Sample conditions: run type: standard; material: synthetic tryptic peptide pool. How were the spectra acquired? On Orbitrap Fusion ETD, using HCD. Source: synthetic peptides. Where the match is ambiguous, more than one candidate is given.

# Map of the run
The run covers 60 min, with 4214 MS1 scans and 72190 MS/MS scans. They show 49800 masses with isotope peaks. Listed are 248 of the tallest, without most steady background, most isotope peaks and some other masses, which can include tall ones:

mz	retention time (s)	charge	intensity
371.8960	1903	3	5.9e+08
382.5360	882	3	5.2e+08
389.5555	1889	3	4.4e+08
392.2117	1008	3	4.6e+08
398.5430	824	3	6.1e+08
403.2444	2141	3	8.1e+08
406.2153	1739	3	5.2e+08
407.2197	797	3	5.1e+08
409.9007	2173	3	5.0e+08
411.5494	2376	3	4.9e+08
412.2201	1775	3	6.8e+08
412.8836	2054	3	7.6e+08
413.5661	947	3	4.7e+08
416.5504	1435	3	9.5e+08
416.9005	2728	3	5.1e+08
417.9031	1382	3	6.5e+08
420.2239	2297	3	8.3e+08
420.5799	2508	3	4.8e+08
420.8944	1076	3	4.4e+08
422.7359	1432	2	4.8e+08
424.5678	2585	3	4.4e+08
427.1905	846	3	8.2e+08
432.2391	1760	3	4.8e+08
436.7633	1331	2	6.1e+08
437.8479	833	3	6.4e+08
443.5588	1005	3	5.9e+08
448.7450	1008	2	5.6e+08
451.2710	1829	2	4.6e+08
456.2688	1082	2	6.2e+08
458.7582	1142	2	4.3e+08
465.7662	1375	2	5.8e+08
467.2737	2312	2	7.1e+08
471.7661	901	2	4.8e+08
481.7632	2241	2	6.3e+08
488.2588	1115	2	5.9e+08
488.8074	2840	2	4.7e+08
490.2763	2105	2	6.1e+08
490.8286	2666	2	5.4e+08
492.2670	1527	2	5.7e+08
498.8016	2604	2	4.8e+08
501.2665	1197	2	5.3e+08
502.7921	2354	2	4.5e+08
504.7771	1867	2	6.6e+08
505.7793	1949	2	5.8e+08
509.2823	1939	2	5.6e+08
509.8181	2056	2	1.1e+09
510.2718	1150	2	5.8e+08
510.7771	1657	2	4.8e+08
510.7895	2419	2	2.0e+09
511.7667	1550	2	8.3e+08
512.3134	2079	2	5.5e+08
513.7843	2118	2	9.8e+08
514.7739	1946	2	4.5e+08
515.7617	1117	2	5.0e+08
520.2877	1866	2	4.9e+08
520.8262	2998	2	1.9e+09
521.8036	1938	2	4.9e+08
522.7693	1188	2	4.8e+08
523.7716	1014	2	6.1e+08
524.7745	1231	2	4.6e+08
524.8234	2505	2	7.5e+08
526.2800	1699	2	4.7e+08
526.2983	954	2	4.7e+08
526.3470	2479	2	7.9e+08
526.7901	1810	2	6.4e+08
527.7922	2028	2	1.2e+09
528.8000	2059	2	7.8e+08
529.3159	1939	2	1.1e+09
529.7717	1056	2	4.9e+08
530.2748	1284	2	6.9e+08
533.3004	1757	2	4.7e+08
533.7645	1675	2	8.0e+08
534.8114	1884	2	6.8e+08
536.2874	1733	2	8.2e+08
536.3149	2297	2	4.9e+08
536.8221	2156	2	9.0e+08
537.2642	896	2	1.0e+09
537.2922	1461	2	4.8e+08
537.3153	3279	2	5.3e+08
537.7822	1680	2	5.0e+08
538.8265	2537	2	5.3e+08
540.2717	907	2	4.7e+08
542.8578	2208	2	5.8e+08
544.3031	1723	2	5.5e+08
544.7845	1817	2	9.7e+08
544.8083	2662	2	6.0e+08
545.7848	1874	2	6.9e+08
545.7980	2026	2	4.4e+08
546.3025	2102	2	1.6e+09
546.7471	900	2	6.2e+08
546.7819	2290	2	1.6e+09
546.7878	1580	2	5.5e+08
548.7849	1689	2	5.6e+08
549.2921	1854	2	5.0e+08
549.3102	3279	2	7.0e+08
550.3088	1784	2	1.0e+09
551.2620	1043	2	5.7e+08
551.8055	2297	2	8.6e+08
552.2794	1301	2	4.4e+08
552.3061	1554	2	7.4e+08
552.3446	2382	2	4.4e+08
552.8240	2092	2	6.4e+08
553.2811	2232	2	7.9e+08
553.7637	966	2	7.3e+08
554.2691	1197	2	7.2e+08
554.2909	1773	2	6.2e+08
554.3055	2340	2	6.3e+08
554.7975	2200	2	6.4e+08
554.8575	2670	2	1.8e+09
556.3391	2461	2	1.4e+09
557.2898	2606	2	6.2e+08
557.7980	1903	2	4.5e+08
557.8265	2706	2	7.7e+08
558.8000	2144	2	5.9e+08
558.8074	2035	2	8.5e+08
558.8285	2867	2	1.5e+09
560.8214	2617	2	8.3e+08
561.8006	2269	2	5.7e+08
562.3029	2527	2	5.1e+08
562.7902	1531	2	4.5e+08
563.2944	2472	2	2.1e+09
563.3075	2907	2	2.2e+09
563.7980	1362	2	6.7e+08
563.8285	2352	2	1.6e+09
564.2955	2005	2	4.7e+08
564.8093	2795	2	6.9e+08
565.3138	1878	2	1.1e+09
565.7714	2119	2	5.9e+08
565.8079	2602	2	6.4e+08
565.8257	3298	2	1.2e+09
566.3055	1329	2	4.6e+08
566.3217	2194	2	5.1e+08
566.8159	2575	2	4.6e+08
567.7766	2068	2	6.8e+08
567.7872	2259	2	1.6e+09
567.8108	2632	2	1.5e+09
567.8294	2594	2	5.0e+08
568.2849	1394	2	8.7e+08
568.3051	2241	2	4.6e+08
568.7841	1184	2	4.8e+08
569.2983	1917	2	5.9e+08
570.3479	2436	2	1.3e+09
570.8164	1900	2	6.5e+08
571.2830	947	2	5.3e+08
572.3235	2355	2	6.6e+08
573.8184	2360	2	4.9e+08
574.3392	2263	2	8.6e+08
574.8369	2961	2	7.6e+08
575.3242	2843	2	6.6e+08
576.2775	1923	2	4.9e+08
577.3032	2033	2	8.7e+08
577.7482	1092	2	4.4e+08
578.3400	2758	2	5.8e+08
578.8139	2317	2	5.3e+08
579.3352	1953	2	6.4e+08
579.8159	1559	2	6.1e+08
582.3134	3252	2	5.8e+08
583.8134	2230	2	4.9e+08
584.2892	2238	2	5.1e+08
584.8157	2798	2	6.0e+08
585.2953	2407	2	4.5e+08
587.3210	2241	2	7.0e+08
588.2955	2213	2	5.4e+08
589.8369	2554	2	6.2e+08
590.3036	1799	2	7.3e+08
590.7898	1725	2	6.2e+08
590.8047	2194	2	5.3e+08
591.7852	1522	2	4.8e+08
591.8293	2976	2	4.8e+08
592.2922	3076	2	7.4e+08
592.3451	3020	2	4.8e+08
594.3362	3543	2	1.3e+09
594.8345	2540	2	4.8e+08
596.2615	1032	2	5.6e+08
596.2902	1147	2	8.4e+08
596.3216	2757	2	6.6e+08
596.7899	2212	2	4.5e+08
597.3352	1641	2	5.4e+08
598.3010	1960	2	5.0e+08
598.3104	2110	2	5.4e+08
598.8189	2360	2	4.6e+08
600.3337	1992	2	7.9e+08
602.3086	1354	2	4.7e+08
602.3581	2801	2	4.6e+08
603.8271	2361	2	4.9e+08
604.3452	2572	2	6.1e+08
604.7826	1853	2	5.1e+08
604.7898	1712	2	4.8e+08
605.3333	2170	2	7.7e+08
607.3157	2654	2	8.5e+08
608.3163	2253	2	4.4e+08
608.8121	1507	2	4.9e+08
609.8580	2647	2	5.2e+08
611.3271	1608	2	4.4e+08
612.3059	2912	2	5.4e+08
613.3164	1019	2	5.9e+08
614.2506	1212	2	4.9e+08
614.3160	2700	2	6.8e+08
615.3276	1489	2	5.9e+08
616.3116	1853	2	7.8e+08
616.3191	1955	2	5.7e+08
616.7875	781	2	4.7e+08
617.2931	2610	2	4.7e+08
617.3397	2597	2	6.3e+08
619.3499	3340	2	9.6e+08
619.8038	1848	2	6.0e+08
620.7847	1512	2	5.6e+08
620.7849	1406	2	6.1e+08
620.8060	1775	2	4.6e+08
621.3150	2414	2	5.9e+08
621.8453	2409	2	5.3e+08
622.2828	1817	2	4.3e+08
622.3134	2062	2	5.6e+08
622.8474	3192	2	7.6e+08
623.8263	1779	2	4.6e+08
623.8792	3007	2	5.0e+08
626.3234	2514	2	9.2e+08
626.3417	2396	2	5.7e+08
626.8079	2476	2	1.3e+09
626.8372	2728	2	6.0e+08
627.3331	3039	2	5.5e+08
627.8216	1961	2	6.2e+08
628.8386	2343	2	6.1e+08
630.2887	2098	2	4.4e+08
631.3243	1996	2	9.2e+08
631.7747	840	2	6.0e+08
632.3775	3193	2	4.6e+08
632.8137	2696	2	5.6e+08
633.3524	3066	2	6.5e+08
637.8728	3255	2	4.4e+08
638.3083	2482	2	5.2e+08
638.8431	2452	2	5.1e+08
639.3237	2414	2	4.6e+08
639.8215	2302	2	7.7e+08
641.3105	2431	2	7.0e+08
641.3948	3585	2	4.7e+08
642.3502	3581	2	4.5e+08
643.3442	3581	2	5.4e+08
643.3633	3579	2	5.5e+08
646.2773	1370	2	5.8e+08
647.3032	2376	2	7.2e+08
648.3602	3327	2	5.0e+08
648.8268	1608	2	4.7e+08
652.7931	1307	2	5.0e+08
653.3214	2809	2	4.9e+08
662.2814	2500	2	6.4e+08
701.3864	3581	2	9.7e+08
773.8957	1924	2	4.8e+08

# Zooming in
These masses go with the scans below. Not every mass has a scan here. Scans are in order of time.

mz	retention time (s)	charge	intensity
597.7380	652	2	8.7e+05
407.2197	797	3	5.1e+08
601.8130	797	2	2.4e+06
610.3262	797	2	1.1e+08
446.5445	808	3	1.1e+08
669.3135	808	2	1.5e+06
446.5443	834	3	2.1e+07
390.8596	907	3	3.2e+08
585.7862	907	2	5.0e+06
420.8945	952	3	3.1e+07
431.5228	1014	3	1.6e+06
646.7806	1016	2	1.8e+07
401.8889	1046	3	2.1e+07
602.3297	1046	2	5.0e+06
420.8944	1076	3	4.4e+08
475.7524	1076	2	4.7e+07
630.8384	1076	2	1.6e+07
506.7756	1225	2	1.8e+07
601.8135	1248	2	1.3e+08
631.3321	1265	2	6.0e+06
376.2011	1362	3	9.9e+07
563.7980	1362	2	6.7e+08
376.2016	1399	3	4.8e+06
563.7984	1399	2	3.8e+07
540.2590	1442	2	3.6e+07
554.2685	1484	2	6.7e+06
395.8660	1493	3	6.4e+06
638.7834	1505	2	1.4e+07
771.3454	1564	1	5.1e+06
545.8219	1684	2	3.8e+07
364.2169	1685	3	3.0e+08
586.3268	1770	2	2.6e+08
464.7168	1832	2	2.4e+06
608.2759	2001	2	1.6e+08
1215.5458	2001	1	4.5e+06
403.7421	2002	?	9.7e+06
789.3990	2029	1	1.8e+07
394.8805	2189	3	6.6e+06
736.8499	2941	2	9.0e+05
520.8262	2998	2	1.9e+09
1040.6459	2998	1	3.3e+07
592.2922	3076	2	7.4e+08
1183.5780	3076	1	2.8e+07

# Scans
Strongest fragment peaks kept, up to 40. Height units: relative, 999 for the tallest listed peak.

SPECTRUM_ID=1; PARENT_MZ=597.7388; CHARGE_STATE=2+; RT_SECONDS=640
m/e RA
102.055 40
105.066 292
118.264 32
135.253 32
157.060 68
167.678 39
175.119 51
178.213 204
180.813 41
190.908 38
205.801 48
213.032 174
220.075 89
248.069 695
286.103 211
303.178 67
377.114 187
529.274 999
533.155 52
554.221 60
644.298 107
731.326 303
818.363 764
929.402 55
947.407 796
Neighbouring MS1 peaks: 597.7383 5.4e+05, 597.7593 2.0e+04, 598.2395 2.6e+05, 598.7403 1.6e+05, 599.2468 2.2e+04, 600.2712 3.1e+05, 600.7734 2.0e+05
Best match: SC[Carbamidomethyl]ESSDPEQR
Probability: 0.99
Identified fragments: 529.274 y4 | 947.407 y8 | 818.363 y7 | 248.069 b2 | 731.326 y6 | 377.114 b3 | 644.298 y5 | 220.075 a2 | 303.178 y2 | 554.221 y9 2+ | 929.402 y8-H2O | 175.119 y1 | 102.055 imm(E)

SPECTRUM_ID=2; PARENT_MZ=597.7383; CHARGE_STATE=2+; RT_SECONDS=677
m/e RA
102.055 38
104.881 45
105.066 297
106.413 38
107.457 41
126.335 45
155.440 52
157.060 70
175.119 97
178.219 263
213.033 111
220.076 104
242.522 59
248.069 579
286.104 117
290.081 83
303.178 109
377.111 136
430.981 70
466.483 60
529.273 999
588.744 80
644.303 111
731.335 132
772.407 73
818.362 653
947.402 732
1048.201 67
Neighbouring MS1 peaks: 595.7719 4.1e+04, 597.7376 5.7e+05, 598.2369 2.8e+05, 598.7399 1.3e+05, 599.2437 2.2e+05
The same precursor as scan 1. Recurring here: scan 1's b3, y1, y2, y4, y5, y6, y7 and y8.
Best match: SC[Carbamidomethyl]ESSDPEQR
Probability: 0.99
Identified fragments: 529.273 y4 | 947.402 y8 | 818.362 y7 | 248.069 b2 | 377.111 b3 | 731.335 y6 | 644.303 y5 | 303.178 y2 | 220.076 a2 | 175.119 y1 | 290.081 int C[Carbamidomethyl]E | 102.055 imm(E)

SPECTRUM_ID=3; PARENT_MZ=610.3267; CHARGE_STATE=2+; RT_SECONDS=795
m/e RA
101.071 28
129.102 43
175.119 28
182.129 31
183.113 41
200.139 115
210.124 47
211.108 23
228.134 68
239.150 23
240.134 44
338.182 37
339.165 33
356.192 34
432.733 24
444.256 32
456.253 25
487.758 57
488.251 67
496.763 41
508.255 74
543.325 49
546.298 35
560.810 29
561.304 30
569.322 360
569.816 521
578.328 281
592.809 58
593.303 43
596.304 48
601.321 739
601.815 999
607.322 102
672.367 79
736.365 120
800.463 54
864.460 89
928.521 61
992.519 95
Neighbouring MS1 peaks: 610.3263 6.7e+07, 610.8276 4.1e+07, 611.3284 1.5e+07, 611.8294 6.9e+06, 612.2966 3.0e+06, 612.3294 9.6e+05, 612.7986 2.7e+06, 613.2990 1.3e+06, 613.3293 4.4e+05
Best match: QVQKEVSVM[Oxidation]R
Probability: 0.99
Identified fragments: 601.815 p-NH3 2+ | 601.321 p-H2O 2+ | 578.328 p-CH4SO 2+ | 736.365 y6 | 200.139 a2 | 607.322 y5 | 992.519 y8 | 864.460 y7 | 672.367 y6-CH4SO | 508.255 y4 | 228.134 b2 | 488.251 y8-NH3 2+ | 928.521 y8-CH4SO | 487.758 y8-H2O 2+ | 800.463 y7-CH4SO | 543.325 y5-CH4SO | 596.304 b5-NH3 | 210.124 b2-H2O | 496.763 y8 2+ | 338.182 b3-H2O | 546.298 y9 2+ | 356.192 b3 | 339.165 b3-NH3 | 444.256 y4-CH4SO | 101.071 a1 | 175.119 y1 | 432.733 y7 2+ | 211.108 b2-NH3

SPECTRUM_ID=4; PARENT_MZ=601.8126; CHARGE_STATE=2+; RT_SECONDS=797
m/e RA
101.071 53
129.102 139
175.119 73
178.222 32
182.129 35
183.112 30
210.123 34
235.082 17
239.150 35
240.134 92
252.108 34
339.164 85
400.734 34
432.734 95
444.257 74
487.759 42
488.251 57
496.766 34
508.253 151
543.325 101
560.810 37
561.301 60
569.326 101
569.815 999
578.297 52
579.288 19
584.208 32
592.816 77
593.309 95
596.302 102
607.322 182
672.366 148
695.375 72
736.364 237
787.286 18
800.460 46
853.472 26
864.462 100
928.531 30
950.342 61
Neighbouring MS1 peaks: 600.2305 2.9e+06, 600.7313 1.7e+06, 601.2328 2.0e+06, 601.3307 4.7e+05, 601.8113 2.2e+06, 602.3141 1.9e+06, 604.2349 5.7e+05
Compared with scan 3, the neutral mass is about 17.03 Da lighter. The peaks in common include that scan's y1, y4, y5, y6, y7, y7 2+ and y8 2+. Shifted by that mass: that scan's b3 to 339.164.
Best match: [Gln->pyro-Glu]-QVQKEVSVM[Oxidation]R
Probability: 0.99
Identified fragments: 569.815 p-CH4SO 2+ | 736.364 y6 | 607.322 y5 | 508.253 y4 | 672.366 y6-CH4SO | 596.302 b5 | 543.325 y5-CH4SO | 864.462 y7 | 432.734 y7 2+ | 339.164 b3 | 444.257 y4-CH4SO | 175.119 y1 | 695.375 b6 | 488.251 y8-NH3 2+ | 101.071 imm(Q) | 578.297 b5-H2O | 800.460 y7-CH4SO | 487.759 y8-H2O 2+ | 400.734 y7-CH4SO 2+ | 496.766 y8 2+ | 183.112 a2 | 928.531 y8-CH4SO

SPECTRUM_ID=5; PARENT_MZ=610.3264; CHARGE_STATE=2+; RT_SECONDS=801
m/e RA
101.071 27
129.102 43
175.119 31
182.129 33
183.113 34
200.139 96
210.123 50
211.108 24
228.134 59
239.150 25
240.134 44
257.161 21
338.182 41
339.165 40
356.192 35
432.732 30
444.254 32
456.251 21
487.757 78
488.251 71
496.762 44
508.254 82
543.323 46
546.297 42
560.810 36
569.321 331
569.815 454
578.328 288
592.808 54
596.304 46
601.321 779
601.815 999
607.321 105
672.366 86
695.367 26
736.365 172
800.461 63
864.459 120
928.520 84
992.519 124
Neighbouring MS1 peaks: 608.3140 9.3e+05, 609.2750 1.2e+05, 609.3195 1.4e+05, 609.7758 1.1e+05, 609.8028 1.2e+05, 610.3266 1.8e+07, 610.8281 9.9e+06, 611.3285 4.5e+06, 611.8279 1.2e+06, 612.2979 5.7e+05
Same precursor as scan 3 and at about the same time. Recurring here: that scan's y4, y5, y6, y7, y7 2+, y8, y8 2+ and y9 2+.
Best match: QVQKEVSVM[Oxidation]R
Probability: 0.99
Identified fragments: 601.815 p-NH3 2+ | 601.321 p-H2O 2+ | 578.328 p-CH4SO 2+ | 736.365 y6 | 992.519 y8 | 864.459 y7 | 607.321 y5 | 200.139 a2 | 672.366 y6-CH4SO | 928.520 y8-CH4SO | 508.254 y4 | 487.757 y8-H2O 2+ | 488.251 y8-NH3 2+ | 800.461 y7-CH4SO | 228.134 b2 | 210.123 b2-H2O | 543.323 y5-CH4SO | 596.304 b5-NH3 | 496.762 y8 2+ | 546.297 y9 2+ | 338.182 b3-H2O | 339.165 b3-NH3 | 356.192 b3 | 444.254 y4-CH4SO | 175.119 y1 | 432.732 y7 2+ | 101.071 a1 | 695.367 b6-NH3 | 211.108 b2-NH3 | 257.161 int QK

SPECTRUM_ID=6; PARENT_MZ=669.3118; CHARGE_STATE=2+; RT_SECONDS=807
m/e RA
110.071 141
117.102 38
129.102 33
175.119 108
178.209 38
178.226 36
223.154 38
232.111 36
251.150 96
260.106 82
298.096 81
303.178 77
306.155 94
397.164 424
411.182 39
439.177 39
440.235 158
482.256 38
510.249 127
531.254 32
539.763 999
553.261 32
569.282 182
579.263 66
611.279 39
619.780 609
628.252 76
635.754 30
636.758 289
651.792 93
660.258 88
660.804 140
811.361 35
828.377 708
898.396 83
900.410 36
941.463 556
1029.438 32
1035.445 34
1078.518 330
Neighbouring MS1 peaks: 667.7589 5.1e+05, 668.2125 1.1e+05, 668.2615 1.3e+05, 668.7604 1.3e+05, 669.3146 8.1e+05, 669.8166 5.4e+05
Best match: VC[Carbamidomethyl]HLC[Carbamidomethyl]VEHQR
Probability: 0.99
Identified fragments: 539.763 y8 2+ | 828.377 y6 | 619.780 y9 2+ | 941.463 y7 | 397.164 b3 | 1078.518 y8 | 569.282 y4 | 440.235 y3 | 110.071 imm(H) | 660.804 p-NH3 2+ | 510.249 b4 | 175.119 y1 | 251.150 int HL | 898.396 b7 | 260.106 b2 | 298.096 int C[Carbamidomethyl]H | 303.178 y2 | 411.182 int C[Carbamidomethyl]HL | 482.256 a4 | 223.154 int HL-CO | 232.111 a2 | 1035.445 b8 | 531.254 y8-NH3 2+

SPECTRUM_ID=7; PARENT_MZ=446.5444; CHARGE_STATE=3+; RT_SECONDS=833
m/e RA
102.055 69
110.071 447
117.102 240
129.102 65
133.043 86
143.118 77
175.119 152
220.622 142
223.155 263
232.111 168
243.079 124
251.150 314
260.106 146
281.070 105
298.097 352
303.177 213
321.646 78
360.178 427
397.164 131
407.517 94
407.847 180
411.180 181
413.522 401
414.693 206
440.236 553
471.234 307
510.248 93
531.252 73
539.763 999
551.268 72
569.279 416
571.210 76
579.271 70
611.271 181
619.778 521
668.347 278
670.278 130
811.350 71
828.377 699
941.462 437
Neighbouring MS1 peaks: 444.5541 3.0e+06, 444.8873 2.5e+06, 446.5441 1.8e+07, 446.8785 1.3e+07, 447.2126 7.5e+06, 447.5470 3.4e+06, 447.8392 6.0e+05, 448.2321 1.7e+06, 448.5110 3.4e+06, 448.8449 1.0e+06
Same neutral mass as scan 6, in a different charge state and at about the same time. Recurring here: scan 6's y1, y2, y3, y4, y6, y7, y8 2+ and y9 2+.
Best match: VC[Carbamidomethyl]HLC[Carbamidomethyl]VEHQR
Probability: 0.99
Identified fragments: 539.763 y8 2+ | 828.377 y6 | 440.236 y3 | 619.778 y9 2+ | 110.071 imm(H) | 941.462 y7 | 360.178 y8 3+ | 569.279 y4 | 413.522 y9 3+ | 298.097 int C[Carbamidomethyl]H | 251.150 int HL | 471.234 y7 2+ | 668.347 y5 | 223.155 int HL-CO | 303.177 y2 | 414.693 y6 2+ | 411.180 int C[Carbamidomethyl]HL | 611.271 y9-NH3 2+ | 232.111 a2 | 175.119 y1 | 260.106 b2 | 220.622 y3 2+ | 397.164 b3 | 670.278 b5 | 510.248 b4 | 133.043 imm(C(cam)) | 571.210 int C[Carbamidomethyl]HLC[Carbamidomethyl] | 531.252 y8-NH3 2+ | 551.268 y4-H2O | 811.350 y6-NH3 | 102.055 imm(E)

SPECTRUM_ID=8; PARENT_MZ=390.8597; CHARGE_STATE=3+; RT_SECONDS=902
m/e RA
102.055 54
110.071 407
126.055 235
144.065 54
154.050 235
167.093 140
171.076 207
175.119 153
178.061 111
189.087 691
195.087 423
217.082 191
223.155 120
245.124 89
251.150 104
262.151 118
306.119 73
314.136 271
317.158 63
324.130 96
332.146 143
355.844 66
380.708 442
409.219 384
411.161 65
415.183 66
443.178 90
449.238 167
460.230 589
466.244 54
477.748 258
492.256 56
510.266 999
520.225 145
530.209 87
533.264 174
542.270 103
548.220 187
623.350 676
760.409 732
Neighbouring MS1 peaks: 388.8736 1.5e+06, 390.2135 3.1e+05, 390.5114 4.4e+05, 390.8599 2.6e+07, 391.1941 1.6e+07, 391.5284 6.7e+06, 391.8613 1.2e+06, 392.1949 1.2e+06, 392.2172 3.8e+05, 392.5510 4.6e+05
Best match: SEGHHITFSR
Probability: 0.99
Identified fragments: 510.266 y4 | 760.409 y6 | 189.087 a2 | 623.350 y5 | 380.708 y6 2+ | 195.087 int GH | 110.071 imm(H) | 409.219 y3 | 477.748 y8 2+ | 217.082 b2 | 548.220 b5 | 533.264 y9-H2O 2+ | 449.238 y7 2+ | 175.119 y1 | 520.225 a5 | 332.146 int GHH | 167.093 int GH-CO | 223.155 int HI-CO | 262.151 y2 | 251.150 int HI | 542.270 y9 2+ | 324.130 int EGH | 245.124 y2-NH3 | 530.209 b5-H2O | 306.119 int EGH-H2O | 411.161 b4 | 492.256 y4-H2O | 102.055 imm(E)

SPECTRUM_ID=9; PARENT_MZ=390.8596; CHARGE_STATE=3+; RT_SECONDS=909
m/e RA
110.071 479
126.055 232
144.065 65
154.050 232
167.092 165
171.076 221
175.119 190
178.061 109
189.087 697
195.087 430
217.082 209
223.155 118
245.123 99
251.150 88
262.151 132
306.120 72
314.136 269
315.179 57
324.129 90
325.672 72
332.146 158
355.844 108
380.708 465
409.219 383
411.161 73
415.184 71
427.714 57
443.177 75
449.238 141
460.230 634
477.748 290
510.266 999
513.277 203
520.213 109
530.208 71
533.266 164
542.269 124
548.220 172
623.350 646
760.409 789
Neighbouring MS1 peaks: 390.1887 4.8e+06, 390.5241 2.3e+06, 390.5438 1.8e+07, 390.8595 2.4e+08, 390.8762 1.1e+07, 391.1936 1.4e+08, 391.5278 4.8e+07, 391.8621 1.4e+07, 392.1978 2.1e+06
The same precursor as scan 8 and at about the same time. The peaks in common include scan 8's y3, y4, y5, y6, y6 2+, y7 2+, y8 2+ and y9 2+.
Best match: SEGHHITFSR
Probability: 0.99
Identified fragments: 510.266 y4 | 760.409 y6 | 189.087 a2 | 623.350 y5 | 110.071 imm(H) | 380.708 y6 2+ | 195.087 int GH | 409.219 y3 | 477.748 y8 2+ | 217.082 b2 | 175.119 y1 | 548.220 b5 | 167.092 int GH-CO | 533.266 y9-H2O 2+ | 332.146 int GHH | 449.238 y7 2+ | 262.151 y2 | 542.269 y9 2+ | 223.155 int HI-CO | 245.123 y2-NH3 | 324.129 int EGH | 251.150 int HI | 411.161 b4 | 306.120 int EGH-H2O | 530.208 b5-H2O

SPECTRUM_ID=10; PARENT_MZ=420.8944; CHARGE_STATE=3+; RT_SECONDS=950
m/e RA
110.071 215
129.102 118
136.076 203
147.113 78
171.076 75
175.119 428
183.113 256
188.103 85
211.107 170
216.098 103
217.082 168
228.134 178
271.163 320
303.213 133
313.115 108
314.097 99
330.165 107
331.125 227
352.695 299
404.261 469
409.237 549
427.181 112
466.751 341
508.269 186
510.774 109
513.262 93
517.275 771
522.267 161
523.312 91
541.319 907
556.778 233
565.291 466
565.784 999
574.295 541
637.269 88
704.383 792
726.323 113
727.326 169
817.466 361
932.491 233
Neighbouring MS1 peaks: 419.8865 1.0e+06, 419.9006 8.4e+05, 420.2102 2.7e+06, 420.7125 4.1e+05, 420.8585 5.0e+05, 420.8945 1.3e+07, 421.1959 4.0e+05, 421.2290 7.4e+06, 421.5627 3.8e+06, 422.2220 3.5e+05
Best match: LNTDLYHTKR
Probability: 0.99
Identified fragments: 565.784 y9-NH3 2+ | 541.319 y4 | 704.383 y5 | 517.275 y8 2+ | 409.237 y6 2+ | 574.295 y9 2+ | 404.261 y3 | 565.291 y9-H2O 2+ | 175.119 y1 | 817.466 y6 | 466.751 y7 2+ | 271.163 y4 2+ | 352.695 y5 2+ | 932.491 y7 | 331.125 int NTD | 110.071 imm(H) | 136.076 imm(Y) | 508.269 y8-H2O 2+ | 228.134 b2 | 211.107 b2-NH3 | 217.082 int TD | 303.213 y2 | 427.181 b4-NH3 | 313.115 int NTD-H2O | 330.165 int TDL | 216.098 int NT | 523.312 y4-H2O | 188.103 int NT-CO

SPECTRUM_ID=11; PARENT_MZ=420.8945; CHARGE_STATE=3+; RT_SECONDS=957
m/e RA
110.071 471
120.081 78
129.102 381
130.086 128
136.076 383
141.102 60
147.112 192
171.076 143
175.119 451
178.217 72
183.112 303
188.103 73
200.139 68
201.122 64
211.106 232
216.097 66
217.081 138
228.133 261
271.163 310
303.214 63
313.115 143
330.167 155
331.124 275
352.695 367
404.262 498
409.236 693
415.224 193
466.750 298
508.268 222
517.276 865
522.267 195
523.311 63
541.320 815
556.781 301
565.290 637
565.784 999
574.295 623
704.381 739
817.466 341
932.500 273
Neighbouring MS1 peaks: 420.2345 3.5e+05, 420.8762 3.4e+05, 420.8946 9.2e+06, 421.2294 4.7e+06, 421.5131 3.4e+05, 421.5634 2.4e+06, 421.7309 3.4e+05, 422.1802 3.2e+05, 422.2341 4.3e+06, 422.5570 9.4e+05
Same precursor as scan 10 and at about the same time. The peaks in common include that scan's y5, y5 2+, y6, y6 2+, y7, y7 2+, y8 2+ and y9 2+.
Best match: LNTDLYHTKR
Probability: 0.99
Identified fragments: 565.784 y9-NH3 2+ | 517.276 y8 2+ | 541.320 y4 | 704.381 y5 | 409.236 y6 2+ | 565.290 y9-H2O 2+ | 574.295 y9 2+ | 404.262 y3 | 110.071 imm(H) | 175.119 y1 | 136.076 imm(Y) | 352.695 y5 2+ | 817.466 y6 | 271.163 y4 2+ | 466.750 y7 2+ | 331.124 int NTD | 932.500 y7 | 228.133 b2 | 211.106 b2-NH3 | 508.268 y8-H2O 2+ | 330.167 int TDL | 313.115 int NTD-H2O | 217.081 int TD | 188.103 int NT-CO | 200.139 a2 | 216.097 int NT | 303.214 y2 | 523.311 y4-H2O

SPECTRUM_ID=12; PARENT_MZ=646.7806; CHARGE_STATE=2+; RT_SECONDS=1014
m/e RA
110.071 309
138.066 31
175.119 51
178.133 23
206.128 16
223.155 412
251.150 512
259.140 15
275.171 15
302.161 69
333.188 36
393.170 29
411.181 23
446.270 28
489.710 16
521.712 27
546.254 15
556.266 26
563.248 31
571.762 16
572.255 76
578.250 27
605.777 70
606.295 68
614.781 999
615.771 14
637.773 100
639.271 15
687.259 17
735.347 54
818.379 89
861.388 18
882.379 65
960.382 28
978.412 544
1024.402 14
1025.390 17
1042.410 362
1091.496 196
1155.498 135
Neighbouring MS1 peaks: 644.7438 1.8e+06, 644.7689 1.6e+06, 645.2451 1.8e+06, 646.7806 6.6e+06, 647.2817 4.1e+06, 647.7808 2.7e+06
Best match: HLC[Carbamidomethyl]M[Oxidation]EC[Carbamidomethyl]LGTR
Probability: 0.99
Identified fragments: 614.781 p-CH4SO 2+ | 978.412 y8-CH4SO | 251.150 b2 | 223.155 a2 | 1042.410 y8 | 110.071 imm(H) | 1091.496 y9-CH4SO | 1155.498 y9 | 637.773 p-H2O 2+ | 818.379 y7-CH4SO | 882.379 y7 | 735.347 y6 | 175.119 y1 | 333.188 y3 | 393.170 b3-H2O | 960.382 b7 | 446.270 y4 | 521.712 y8 2+ | 578.250 y9 2+ | 411.181 b3 | 1025.390 y8-NH3 | 687.259 b5 | 489.710 y8-CH4SO 2+ | 546.254 y9-CH4SO 2+ | 259.140 y2-NH3 | 1024.402 y8-H2O

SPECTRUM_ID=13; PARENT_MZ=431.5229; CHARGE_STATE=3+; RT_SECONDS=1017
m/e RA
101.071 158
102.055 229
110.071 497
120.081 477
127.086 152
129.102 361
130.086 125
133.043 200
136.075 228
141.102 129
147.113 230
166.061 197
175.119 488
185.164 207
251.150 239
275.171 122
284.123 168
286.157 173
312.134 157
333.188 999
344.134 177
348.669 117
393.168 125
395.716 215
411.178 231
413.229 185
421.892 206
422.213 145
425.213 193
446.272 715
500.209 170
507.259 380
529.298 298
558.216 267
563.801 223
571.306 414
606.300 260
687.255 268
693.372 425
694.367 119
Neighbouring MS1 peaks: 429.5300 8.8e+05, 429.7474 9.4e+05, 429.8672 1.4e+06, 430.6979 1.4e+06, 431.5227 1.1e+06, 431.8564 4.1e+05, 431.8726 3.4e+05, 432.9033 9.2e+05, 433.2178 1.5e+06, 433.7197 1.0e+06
The same neutral mass as scan 12, at another charge and at about the same time. Recurring here: that scan's b2, b3, b5, y1, y3 and y4.
Best match: HLC[Carbamidomethyl]M[Oxidation]EC[Carbamidomethyl]LGTR
Probability: 0.99
Identified fragments: 333.188 y3 | 446.272 y4 | 110.071 imm(H) | 175.119 y1 | 687.255 b5 | 558.216 b4 | 606.300 y5 | 251.150 b2 | 411.178 b3 | 102.055 imm(E) | 133.043 imm(C(cam)) | 344.134 b5 2+ | 393.168 b3-H2O

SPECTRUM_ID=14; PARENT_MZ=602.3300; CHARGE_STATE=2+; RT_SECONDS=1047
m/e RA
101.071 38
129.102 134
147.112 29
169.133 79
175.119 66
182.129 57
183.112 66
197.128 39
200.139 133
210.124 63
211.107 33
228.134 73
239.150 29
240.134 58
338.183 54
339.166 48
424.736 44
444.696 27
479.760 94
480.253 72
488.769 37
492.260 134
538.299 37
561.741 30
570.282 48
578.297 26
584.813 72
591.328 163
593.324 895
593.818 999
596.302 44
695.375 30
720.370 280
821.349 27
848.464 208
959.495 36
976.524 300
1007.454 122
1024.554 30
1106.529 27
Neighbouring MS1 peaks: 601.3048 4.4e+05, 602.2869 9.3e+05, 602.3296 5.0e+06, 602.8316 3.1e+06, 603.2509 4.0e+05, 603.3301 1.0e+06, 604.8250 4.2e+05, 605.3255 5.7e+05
Relative to scan 5, the neutral mass is about 15.99 Da lighter. The peaks in common include that scan's b2 and y1. Moved by the same mass, divided by the ion's charge: scan 5's y4 to 492.260, y5 to 591.328, y6 to 720.370, y7 to 848.464, y7 2+ to 424.736.
Best match: QVQKEVSVMR
Probability: 0.99
Identified fragments: 593.818 p-NH3 2+ | 593.324 p-H2O 2+ | 976.524 y8 | 720.370 y6 | 848.464 y7 | 591.328 y5 | 492.260 y4 | 200.139 a2 | 479.760 y8-H2O 2+ | 228.134 b2 | 480.253 y8-NH3 2+ | 175.119 y1 | 210.124 b2-H2O | 338.183 b3-H2O | 339.166 b3-NH3 | 424.736 y7 2+ | 596.302 b5-NH3 | 101.071 a1 | 488.769 y8 2+ | 538.299 y9 2+ | 959.495 y8-NH3 | 211.107 b2-NH3 | 695.375 b6-NH3

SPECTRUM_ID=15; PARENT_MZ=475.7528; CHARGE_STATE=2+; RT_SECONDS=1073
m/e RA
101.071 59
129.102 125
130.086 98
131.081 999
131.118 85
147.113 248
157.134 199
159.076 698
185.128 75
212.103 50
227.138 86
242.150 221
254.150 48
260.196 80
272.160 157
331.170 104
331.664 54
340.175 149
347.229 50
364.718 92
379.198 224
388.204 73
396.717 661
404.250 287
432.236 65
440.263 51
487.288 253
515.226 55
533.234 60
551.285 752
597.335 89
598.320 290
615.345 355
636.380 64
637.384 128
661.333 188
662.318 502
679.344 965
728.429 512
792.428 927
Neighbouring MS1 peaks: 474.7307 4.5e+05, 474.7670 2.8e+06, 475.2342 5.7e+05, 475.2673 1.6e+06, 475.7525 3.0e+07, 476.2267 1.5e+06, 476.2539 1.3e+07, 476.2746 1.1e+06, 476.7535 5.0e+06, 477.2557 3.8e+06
Best match: SALQM[Oxidation]GSIK
Probability: 0.99
Identified fragments: 131.081 a2 | 679.344 y6 | 792.428 y7 | 551.285 y5 | 159.076 b2 | 396.717 y7 2+ | 728.429 y7-CH4SO | 662.318 y6-NH3 | 615.345 y6-CH4SO | 404.250 y4 | 487.288 y5-CH4SO | 147.113 y1 | 242.150 int LQ | 157.134 int AL-CO | 661.333 y6-H2O | 272.160 b3 | 340.175 y6 2+ | 129.102 y1-H2O | 331.170 y6-H2O 2+ | 130.086 y1-NH3 | 364.718 y7-CH4SO 2+ | 260.196 y2 | 185.128 int AL | 388.204 y7-NH3 2+ | 432.236 y8 2+ | 101.071 imm(Q) | 331.664 y6-NH3 2+ | 347.229 y3 | 254.150 b3-H2O

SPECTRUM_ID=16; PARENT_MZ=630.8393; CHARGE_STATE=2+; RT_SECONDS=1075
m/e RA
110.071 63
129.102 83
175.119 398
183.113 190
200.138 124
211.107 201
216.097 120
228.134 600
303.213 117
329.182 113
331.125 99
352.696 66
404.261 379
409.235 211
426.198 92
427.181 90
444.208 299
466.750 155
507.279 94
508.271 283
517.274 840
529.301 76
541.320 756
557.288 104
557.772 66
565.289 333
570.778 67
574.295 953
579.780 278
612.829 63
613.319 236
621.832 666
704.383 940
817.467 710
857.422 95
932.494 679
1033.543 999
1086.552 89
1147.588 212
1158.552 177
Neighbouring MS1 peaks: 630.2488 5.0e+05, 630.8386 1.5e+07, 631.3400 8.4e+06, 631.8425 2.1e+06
The same neutral mass as scan 11, in a different charge state, but 2 min later. Shared peaks include scan 11's y5, y5 2+, y6, y6 2+, y7, y7 2+, y8 2+ and y9 2+.
Best match: LNTDLYHTKR
Probability: 0.99
Identified fragments: 1033.543 y8 | 574.295 y9 2+ | 704.383 y5 | 517.274 y8 2+ | 541.320 y4 | 817.467 y6 | 932.494 y7 | 621.832 p-H2O 2+ | 228.134 b2 | 175.119 y1 | 404.261 y3 | 565.289 y9-H2O 2+ | 444.208 b4 | 508.271 y8-H2O 2+ | 1147.588 y9 | 409.235 y6 2+ | 211.107 b2-NH3 | 466.750 y7 2+ | 200.138 a2 | 216.097 int NT | 303.213 y2 | 329.182 b3 | 557.288 b5 | 331.125 int NTD | 857.422 b7 | 426.198 b4-H2O | 427.181 b4-NH3 | 1086.552 b9 | 529.301 a5 | 352.696 y5 2+ | 110.071 imm(H)

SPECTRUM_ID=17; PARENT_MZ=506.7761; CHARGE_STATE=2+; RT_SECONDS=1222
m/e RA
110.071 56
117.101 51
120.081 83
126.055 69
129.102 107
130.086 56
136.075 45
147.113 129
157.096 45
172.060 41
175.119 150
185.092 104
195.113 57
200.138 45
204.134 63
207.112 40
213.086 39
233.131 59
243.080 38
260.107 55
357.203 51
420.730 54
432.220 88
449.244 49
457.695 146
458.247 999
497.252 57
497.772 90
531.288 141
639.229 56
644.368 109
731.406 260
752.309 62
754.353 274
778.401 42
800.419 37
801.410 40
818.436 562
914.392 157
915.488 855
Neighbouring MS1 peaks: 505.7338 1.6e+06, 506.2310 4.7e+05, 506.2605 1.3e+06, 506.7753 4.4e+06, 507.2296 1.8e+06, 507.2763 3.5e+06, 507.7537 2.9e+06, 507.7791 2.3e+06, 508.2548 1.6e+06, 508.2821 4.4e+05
Best match: PPSSLVQER
Probability: 0.99
Identified fragments: 458.247 y8 2+ | 915.488 y8 | 818.436 y7 | 731.406 y6 | 175.119 y1 | 531.288 y4 | 644.368 y5 | 185.092 int PS | 497.772 p-H2O 2+ | 432.220 y3 | 195.113 b2 | 357.203 y6-H2O 2+ | 449.244 y8-H2O 2+ | 157.096 int PS-CO | 801.410 y7-NH3 | 800.419 y7-H2O

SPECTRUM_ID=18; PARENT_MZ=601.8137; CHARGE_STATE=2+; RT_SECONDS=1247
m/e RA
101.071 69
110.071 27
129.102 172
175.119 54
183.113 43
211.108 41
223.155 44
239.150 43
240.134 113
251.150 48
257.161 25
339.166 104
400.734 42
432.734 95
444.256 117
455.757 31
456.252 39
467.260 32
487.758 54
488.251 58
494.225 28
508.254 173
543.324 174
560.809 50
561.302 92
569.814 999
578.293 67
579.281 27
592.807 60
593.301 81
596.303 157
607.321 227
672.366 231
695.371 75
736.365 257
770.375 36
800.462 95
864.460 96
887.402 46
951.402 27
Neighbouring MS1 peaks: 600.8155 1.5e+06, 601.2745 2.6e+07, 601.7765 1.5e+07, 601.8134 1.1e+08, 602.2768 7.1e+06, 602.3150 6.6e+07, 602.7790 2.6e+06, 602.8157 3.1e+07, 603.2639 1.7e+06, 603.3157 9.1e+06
Same precursor as scan 4, but 7 min later. Shared peaks include that scan's b5, b6, y1, y4, y5, y6, y7 and y7 2+.
Best match: [Gln->pyro-Glu]-QVQKEVSVM[Oxidation]R
Probability: 0.99
Identified fragments: 569.814 p-CH4SO 2+ | 736.365 y6 | 672.366 y6-CH4SO | 607.321 y5 | 543.324 y5-CH4SO | 508.254 y4 | 596.303 b5 | 444.256 y4-CH4SO | 339.166 b3 | 864.460 y7 | 432.734 y7 2+ | 800.462 y7-CH4SO | 593.301 p-NH3 2+ | 695.371 b6 | 101.071 imm(Q) | 578.293 b5-H2O | 592.807 p-H2O 2+ | 488.251 y8-NH3 2+ | 487.758 y8-H2O 2+ | 175.119 y1 | 183.113 a2 | 400.734 y7-CH4SO 2+ | 211.108 b2 | 467.260 b4 | 579.281 b5-NH3 | 257.161 int QK

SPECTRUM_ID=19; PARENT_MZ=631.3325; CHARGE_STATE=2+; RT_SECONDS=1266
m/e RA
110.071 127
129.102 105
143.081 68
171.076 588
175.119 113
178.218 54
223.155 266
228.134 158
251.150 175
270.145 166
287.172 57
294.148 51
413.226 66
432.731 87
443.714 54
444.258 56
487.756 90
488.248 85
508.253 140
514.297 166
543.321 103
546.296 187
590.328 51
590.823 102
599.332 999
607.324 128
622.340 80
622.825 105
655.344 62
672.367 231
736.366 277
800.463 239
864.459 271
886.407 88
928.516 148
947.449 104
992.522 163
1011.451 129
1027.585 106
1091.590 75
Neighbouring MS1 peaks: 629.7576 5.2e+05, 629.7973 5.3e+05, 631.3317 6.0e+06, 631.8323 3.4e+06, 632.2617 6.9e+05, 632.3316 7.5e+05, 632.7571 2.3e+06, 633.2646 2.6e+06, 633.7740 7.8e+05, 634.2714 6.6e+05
Compared with scan 3, the neutral mass is about 42.01 Da heavier. The peaks in common include scan 3's y1, y4, y5, y6, y7, y7 2+, y8 and y9 2+. Shifted by that mass: that scan's b2 to 270.145.
Best match: [Acetyl]-QVQKEVSVM[Oxidation]R
Probability: 0.90
Identified fragments: 599.332 p-CH4SO 2+ | 171.076 b1 | 736.366 y6 | 864.459 y7 | 800.463 y7-CH4SO | 672.367 y6-CH4SO | 546.296 y9 2+ | 514.297 y9-CH4SO 2+ | 270.145 b2 | 992.522 y8 | 228.134 int VQ | 928.516 y8-CH4SO | 508.253 y4 | 607.324 y5 | 175.119 y1 | 1027.585 y9-CH4SO | 622.825 p-NH3 2+ | 543.321 y5-CH4SO | 487.756 y8-H2O 2+ | 432.731 y7 2+ | 488.248 y8-NH3 2+ | 1091.590 y9 | 143.081 a1 | 655.344 b5 | 444.258 y4-CH4SO

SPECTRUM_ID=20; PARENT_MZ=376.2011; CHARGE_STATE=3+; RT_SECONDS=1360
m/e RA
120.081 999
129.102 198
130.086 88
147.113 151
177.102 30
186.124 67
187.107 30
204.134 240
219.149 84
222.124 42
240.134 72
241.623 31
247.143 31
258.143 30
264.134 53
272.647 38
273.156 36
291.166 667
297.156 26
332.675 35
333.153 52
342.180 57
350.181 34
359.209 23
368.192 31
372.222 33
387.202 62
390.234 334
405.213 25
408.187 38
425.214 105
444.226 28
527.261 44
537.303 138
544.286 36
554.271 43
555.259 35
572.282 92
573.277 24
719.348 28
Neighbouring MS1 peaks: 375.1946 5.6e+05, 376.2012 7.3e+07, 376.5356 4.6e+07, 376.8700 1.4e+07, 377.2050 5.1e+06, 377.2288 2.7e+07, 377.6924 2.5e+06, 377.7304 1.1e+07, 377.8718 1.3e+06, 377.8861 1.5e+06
Best match: EKQGFFVSGK
Probability: 0.99
Identified fragments: 120.081 imm(F) | 291.166 y3 | 390.234 y4 | 204.134 y2 | 129.102 y1-H2O | 147.113 y1 | 537.303 y5 | 425.214 b4-H2O | 572.282 b5-H2O | 130.086 y1-NH3 | 219.149 int FV-CO | 240.134 b2-H2O | 186.124 y2-H2O | 333.153 int QGF | 273.156 y3-H2O | 372.222 y4-H2O | 368.192 b3-H2O | 247.143 int FV | 187.107 y2-NH3 | 258.143 b2 | 719.348 b6-H2O | 573.277 b5-H2O 13C

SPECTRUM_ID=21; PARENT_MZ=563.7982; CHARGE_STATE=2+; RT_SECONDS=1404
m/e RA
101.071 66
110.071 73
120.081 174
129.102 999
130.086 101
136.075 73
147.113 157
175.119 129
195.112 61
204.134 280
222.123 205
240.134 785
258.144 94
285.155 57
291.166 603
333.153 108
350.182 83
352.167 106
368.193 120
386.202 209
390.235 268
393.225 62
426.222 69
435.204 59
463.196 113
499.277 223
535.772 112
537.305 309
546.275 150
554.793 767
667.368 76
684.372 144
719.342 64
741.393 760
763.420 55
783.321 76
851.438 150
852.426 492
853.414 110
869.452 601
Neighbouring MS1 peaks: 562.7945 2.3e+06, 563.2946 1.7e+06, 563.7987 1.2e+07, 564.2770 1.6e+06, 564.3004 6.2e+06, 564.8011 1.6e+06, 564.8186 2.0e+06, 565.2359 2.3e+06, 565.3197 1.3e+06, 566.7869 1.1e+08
Same neutral mass as scan 20, at another charge. The peaks in common include that scan's b2, y1, y2, y3, y4 and y5.
Best match: EKQGFFVSGK
Probability: 0.99
Identified fragments: 129.102 y1-H2O | 240.134 b2-H2O | 554.793 p-H2O 2+ | 741.393 y7 | 291.166 y3 | 869.452 y8 | 852.426 y8-NH3 | 537.305 y5 | 204.134 y2 | 390.235 y4 | 499.277 y9 2+ | 386.202 b3 | 120.081 imm(F) | 147.113 y1 | 851.438 y8-H2O | 684.372 y6 | 368.193 b3-H2O | 333.153 int QGF | 352.167 int GFF | 130.086 y1-NH3 | 258.144 b2 | 426.222 y8-H2O 2+ | 101.071 imm(Q)

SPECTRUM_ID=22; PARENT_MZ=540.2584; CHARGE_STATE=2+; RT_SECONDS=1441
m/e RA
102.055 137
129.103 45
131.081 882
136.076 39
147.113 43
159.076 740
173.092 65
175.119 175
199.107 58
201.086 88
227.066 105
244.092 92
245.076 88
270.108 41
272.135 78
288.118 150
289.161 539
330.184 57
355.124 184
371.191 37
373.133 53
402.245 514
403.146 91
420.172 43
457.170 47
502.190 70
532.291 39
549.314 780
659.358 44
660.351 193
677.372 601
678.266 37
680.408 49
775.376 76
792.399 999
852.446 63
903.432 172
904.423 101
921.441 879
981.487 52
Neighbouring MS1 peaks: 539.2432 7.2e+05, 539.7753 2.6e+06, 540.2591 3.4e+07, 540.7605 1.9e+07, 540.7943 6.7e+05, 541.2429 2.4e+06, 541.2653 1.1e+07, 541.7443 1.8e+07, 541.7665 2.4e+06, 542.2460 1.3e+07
Best match: AESDQFINR
Probability: 0.99
Identified fragments: 792.399 y6 | 549.314 y4 | 677.372 y5 | 289.161 y2 | 402.245 y3 | 660.351 y5-NH3 | 175.119 y1 | 288.118 b3 | 102.055 imm(E) | 244.092 int DQ | 403.146 b4 | 201.086 b2 | 272.135 y2-NH3 | 775.376 y6-NH3 | 173.092 a2 | 270.108 b3-H2O | 532.291 y4-NH3 | 678.266 b6

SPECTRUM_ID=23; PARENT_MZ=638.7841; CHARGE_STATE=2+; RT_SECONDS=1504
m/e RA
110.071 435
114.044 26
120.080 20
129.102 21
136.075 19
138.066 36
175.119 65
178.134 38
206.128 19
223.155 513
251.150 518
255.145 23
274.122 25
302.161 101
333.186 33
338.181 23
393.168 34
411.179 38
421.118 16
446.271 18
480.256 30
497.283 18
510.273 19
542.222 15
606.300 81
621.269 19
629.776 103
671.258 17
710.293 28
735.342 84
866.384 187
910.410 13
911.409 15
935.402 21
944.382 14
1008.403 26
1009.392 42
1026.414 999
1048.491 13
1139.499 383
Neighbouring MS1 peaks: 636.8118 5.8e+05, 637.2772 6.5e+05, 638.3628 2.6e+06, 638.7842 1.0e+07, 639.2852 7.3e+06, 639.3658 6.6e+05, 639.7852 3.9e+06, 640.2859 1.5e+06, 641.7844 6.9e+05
Relative to scan 12, the neutral mass is about 15.99 Da lighter. The peaks in common include scan 12's b2, b3, y1, y3, y4 and y6. Moved by the same mass: scan 12's b5 to 671.258, b7 to 944.382, y7 to 866.384, y8 to 1026.414, y9 to 1139.499.
Best match: HLC[Carbamidomethyl]MEC[Carbamidomethyl]LGTR
Probability: 0.99
Identified fragments: 1026.414 y8 | 251.150 b2 | 223.155 a2 | 110.071 imm(H) | 1139.499 y9 | 866.384 y7 | 629.776 p-H2O 2+ | 735.342 y6 | 606.300 y5 | 175.119 y1 | 1009.392 y8-NH3 | 411.179 b3 | 393.168 b3-H2O | 333.186 y3 | 1008.403 y8-H2O | 274.122 int LC[Carbamidomethyl] | 446.271 y4 | 671.258 b5 | 421.118 int C[Carbamidomethyl]ME | 542.222 b4 | 944.382 b7

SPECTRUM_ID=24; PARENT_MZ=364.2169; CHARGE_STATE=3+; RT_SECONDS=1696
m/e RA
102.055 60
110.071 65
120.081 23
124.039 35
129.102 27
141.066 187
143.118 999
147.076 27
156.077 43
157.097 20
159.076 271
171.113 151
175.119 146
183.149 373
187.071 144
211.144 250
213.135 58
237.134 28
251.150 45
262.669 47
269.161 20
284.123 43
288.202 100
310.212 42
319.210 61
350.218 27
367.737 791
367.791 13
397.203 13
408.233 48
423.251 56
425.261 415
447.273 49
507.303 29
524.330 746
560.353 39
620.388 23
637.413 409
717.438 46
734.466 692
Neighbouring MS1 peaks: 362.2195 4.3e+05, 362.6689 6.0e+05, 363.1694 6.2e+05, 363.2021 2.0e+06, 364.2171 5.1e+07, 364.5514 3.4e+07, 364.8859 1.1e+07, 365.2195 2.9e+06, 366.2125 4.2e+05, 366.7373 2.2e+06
Best match: AVGEPLVHIR
Probability: 0.99
Identified fragments: 143.118 a2 | 367.737 y6 2+ | 524.330 y4 | 734.466 y6 | 425.261 y3 | 637.413 y5 | 183.149 int PL-CO | 159.076 int GE-CO | 211.144 int PL | 171.113 b2 | 175.119 y1 | 187.071 int GE | 288.202 y2 | 110.071 imm(H) | 319.210 y5 2+ | 102.055 imm(E) | 213.135 y3 2+ | 423.251 y7-H2O 2+ | 447.273 int PLVH | 408.233 y3-NH3 | 262.669 y4 2+ | 717.438 y6-NH3 | 251.150 int HI | 284.123 int GEP | 310.212 int PLV | 560.353 int PLVHI | 507.303 y4-NH3 | 237.134 int VH | 350.218 int LVH | 129.102 int VG-CO | 620.388 y5-NH3 | 157.097 int VG | 397.203 int GEPL

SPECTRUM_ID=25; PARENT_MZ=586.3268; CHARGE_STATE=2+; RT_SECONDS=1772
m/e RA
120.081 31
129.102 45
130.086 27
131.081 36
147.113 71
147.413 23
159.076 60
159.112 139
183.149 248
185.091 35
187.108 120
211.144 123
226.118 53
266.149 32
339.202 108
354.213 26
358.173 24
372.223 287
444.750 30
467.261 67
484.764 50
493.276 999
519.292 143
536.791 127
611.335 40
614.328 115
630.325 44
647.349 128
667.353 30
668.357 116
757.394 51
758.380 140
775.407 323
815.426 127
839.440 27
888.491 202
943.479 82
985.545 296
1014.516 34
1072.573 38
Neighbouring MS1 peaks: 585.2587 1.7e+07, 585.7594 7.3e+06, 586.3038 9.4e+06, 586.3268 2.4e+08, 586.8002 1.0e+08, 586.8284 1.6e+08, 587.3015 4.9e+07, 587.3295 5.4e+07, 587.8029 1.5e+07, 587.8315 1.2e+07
Best match: VSPLQQFPQK
Probability: 0.99
Identified fragments: 493.276 y8 2+ | 775.407 y6 | 985.545 y8 | 372.223 y3 | 183.149 int PL-CO | 888.491 y7 | 519.292 y4 | 758.380 y6-NH3 | 159.112 a2 | 647.349 y5 | 536.791 y9 2+ | 211.144 int PL | 187.108 b2 | 614.328 int PLQQF | 339.202 int PLQ | 147.113 y1 | 467.261 int PLQQ | 226.118 int PQ | 484.764 y8-NH3 2+ | 129.102 y1-H2O | 630.325 y5-NH3 | 1072.573 y9 | 185.091 int SP | 266.149 b3-H2O | 120.081 imm(F) | 444.750 y7 2+ | 130.086 y1-NH3 | 354.213 y3-H2O

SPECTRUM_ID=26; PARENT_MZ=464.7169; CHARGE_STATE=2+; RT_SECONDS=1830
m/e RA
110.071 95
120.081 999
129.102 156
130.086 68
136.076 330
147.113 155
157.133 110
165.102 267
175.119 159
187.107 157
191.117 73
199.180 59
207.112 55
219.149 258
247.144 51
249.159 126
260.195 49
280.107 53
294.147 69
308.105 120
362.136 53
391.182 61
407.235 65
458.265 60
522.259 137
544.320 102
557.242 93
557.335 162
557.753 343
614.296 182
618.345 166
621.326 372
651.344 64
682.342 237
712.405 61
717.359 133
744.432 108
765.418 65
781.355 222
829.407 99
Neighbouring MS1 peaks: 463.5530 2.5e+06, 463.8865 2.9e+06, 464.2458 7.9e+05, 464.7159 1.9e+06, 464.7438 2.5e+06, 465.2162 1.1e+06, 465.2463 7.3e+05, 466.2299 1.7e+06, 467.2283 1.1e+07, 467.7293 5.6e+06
Best match: FC[Carbamidomethyl]VDM[Oxidation]LK
Probability: 0.99
Identified fragments: 120.081 imm(F) | 621.326 y5 | 781.355 y6 | 557.335 y5-CH4SO | 129.102 y1-H2O | 147.113 y1 | 522.259 y4 | 717.359 y6-CH4SO | 308.105 b2 | 130.086 y1-NH3 | 407.235 y3 | 391.182 y6 2+ | 458.265 y4-CH4SO | 362.136 int VDM[Oxidation] | 260.195 y2

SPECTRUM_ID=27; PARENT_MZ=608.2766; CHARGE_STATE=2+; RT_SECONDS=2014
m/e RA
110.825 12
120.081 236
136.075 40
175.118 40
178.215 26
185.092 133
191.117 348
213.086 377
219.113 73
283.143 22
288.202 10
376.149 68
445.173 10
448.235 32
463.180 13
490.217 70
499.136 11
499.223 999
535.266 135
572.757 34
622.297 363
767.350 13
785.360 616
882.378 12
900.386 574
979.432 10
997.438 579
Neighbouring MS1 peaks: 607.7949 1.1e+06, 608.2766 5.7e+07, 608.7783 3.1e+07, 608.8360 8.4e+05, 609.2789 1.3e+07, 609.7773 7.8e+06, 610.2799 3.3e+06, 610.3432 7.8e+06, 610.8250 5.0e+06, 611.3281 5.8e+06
Best match: AFPDYSSC[Carbamidomethyl]LR
Probability: 0.99
Identified fragments: 499.223 y8 2+ | 785.360 y6 | 997.438 y8 | 900.386 y7 | 213.086 int PD | 622.297 y5 | 191.117 a2 | 120.081 imm(F) | 535.266 y4 | 185.092 int PD-CO | 219.113 b2 | 490.217 y8-H2O 2+ | 376.149 int PDY | 136.075 imm(Y) | 175.118 y1 | 572.757 y9 2+ | 448.235 y3 | 463.180 int PDYS | 767.350 y6-H2O | 882.378 y7-H2O | 979.432 y8-H2O | 288.202 y2

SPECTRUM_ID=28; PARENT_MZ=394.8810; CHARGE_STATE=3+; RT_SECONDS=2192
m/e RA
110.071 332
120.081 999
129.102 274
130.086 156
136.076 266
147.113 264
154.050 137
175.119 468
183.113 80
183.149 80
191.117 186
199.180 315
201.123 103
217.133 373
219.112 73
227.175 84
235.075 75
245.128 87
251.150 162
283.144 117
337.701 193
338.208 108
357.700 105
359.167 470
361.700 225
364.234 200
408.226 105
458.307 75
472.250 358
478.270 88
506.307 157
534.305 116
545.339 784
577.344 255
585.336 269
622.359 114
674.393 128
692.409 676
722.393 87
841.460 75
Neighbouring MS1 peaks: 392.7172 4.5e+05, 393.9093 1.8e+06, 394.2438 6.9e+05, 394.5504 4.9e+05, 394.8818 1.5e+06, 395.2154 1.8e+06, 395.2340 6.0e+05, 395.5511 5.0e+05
Best match: unidentified

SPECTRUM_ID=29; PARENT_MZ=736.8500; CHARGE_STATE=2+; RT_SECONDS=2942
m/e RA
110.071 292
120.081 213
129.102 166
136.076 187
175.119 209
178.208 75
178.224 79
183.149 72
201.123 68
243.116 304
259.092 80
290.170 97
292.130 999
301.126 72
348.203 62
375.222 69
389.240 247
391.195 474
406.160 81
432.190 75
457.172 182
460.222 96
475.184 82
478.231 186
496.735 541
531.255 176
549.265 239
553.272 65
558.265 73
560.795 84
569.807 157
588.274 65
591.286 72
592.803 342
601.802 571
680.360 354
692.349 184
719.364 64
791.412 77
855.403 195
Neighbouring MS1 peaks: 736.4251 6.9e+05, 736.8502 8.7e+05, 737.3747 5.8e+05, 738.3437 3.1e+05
Best match: no confident match

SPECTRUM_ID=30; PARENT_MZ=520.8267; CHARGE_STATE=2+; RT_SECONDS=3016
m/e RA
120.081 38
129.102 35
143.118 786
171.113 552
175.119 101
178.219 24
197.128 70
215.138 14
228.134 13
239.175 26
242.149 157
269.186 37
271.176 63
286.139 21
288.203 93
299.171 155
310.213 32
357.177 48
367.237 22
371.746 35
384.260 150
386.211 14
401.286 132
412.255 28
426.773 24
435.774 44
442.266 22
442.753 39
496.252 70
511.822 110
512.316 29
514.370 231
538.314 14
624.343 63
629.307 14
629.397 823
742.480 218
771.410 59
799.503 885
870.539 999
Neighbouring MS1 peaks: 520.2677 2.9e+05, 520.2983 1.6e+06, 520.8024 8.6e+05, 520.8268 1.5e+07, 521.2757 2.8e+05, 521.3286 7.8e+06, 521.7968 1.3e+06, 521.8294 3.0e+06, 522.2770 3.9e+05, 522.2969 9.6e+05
Best match: GLAGIDLILR
Probability: 0.99
Identified fragments: 870.539 y8 | 799.503 y7 | 629.397 y5 | 143.118 a2 | 171.113 b2 | 514.370 y4 | 742.480 y6 | 242.149 b3 | 299.171 b4 | 384.260 y3-NH3 | 401.286 y3 | 511.822 p-H2O 2+ | 175.119 y1 | 288.203 y2 | 271.176 y2-NH3 | 357.177 int AGID | 435.774 y8 2+ | 371.746 y6 2+ | 512.316 p-NH3 2+ | 412.255 b5 | 286.139 int GID

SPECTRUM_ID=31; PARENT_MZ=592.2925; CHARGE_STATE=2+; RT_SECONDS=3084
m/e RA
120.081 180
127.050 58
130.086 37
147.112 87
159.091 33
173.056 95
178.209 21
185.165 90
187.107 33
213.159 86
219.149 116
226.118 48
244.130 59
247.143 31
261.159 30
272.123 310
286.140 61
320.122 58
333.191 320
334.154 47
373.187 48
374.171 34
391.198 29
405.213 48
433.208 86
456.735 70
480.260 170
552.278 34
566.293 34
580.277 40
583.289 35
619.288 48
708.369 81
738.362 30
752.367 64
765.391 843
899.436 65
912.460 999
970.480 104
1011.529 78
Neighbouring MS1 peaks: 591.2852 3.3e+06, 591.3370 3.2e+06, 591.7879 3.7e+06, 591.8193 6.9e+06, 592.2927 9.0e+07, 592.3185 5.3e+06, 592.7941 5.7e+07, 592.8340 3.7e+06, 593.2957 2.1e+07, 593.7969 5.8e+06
Best match: GDVFGDIFWK
Probability: 0.99
Identified fragments: 912.460 y7 | 765.391 y6 | 333.191 y2 | 272.123 b3 | 120.081 imm(F) | 480.260 y3 | 219.149 int VF-CO | 173.056 b2 | 147.112 y1 | 433.208 int FGDI | 708.369 y5 | 1011.529 y8 | 456.735 y7 2+ | 286.140 int GDI | 244.130 a3 | 320.122 int FGD | 334.154 int FW | 130.086 y1-NH3 | 583.289 p-H2O 2+ | 159.091 imm(W) | 247.143 int VF | 261.159 int IF

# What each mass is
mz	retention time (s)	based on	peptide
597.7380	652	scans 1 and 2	SC[Carbamidomethyl]ESSDPEQR
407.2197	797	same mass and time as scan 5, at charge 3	QVQKEVSVM[Oxidation]R
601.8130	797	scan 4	[Gln->pyro-Glu]-QVQKEVSVM[Oxidation]R
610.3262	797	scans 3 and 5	QVQKEVSVM[Oxidation]R
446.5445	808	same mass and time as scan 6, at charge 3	VC[Carbamidomethyl]HLC[Carbamidomethyl]VEHQR
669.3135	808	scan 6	VC[Carbamidomethyl]HLC[Carbamidomethyl]VEHQR
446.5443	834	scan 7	VC[Carbamidomethyl]HLC[Carbamidomethyl]VEHQR
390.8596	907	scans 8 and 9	SEGHHITFSR
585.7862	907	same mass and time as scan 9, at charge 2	SEGHHITFSR
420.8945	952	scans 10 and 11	LNTDLYHTKR
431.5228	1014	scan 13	HLC[Carbamidomethyl]M[Oxidation]EC[Carbamidomethyl]LGTR
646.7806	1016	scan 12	HLC[Carbamidomethyl]M[Oxidation]EC[Carbamidomethyl]LGTR
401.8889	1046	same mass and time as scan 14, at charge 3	QVQKEVSVMR
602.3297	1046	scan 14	QVQKEVSVMR
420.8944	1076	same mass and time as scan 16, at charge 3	LNTDLYHTKR
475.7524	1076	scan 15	SALQM[Oxidation]GSIK
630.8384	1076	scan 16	LNTDLYHTKR
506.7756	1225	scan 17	PPSSLVQER
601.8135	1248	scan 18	[Gln->pyro-Glu]-QVQKEVSVM[Oxidation]R
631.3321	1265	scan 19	[Acetyl]-QVQKEVSVM[Oxidation]R
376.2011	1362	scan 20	EKQGFFVSGK
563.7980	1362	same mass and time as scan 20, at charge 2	EKQGFFVSGK
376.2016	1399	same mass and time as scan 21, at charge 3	EKQGFFVSGK
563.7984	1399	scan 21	EKQGFFVSGK
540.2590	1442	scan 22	AESDQFINR
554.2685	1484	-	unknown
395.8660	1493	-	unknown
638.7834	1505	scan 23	HLC[Carbamidomethyl]MEC[Carbamidomethyl]LGTR
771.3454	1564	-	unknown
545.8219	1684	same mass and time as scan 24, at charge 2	AVGEPLVHIR
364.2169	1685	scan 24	AVGEPLVHIR
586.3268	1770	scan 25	VSPLQQFPQK
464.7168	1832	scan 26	FC[Carbamidomethyl]VDM[Oxidation]LK
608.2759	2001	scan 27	AFPDYSSC[Carbamidomethyl]LR
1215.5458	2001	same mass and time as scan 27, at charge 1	AFPDYSSC[Carbamidomethyl]LR
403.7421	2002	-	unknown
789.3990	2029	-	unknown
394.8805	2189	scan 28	unknown
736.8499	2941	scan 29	unknown
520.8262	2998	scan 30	GLAGIDLILR
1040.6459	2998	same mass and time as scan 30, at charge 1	GLAGIDLILR
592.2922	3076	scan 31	GDVFGDIFWK
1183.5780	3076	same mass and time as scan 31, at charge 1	GDVFGDIFWK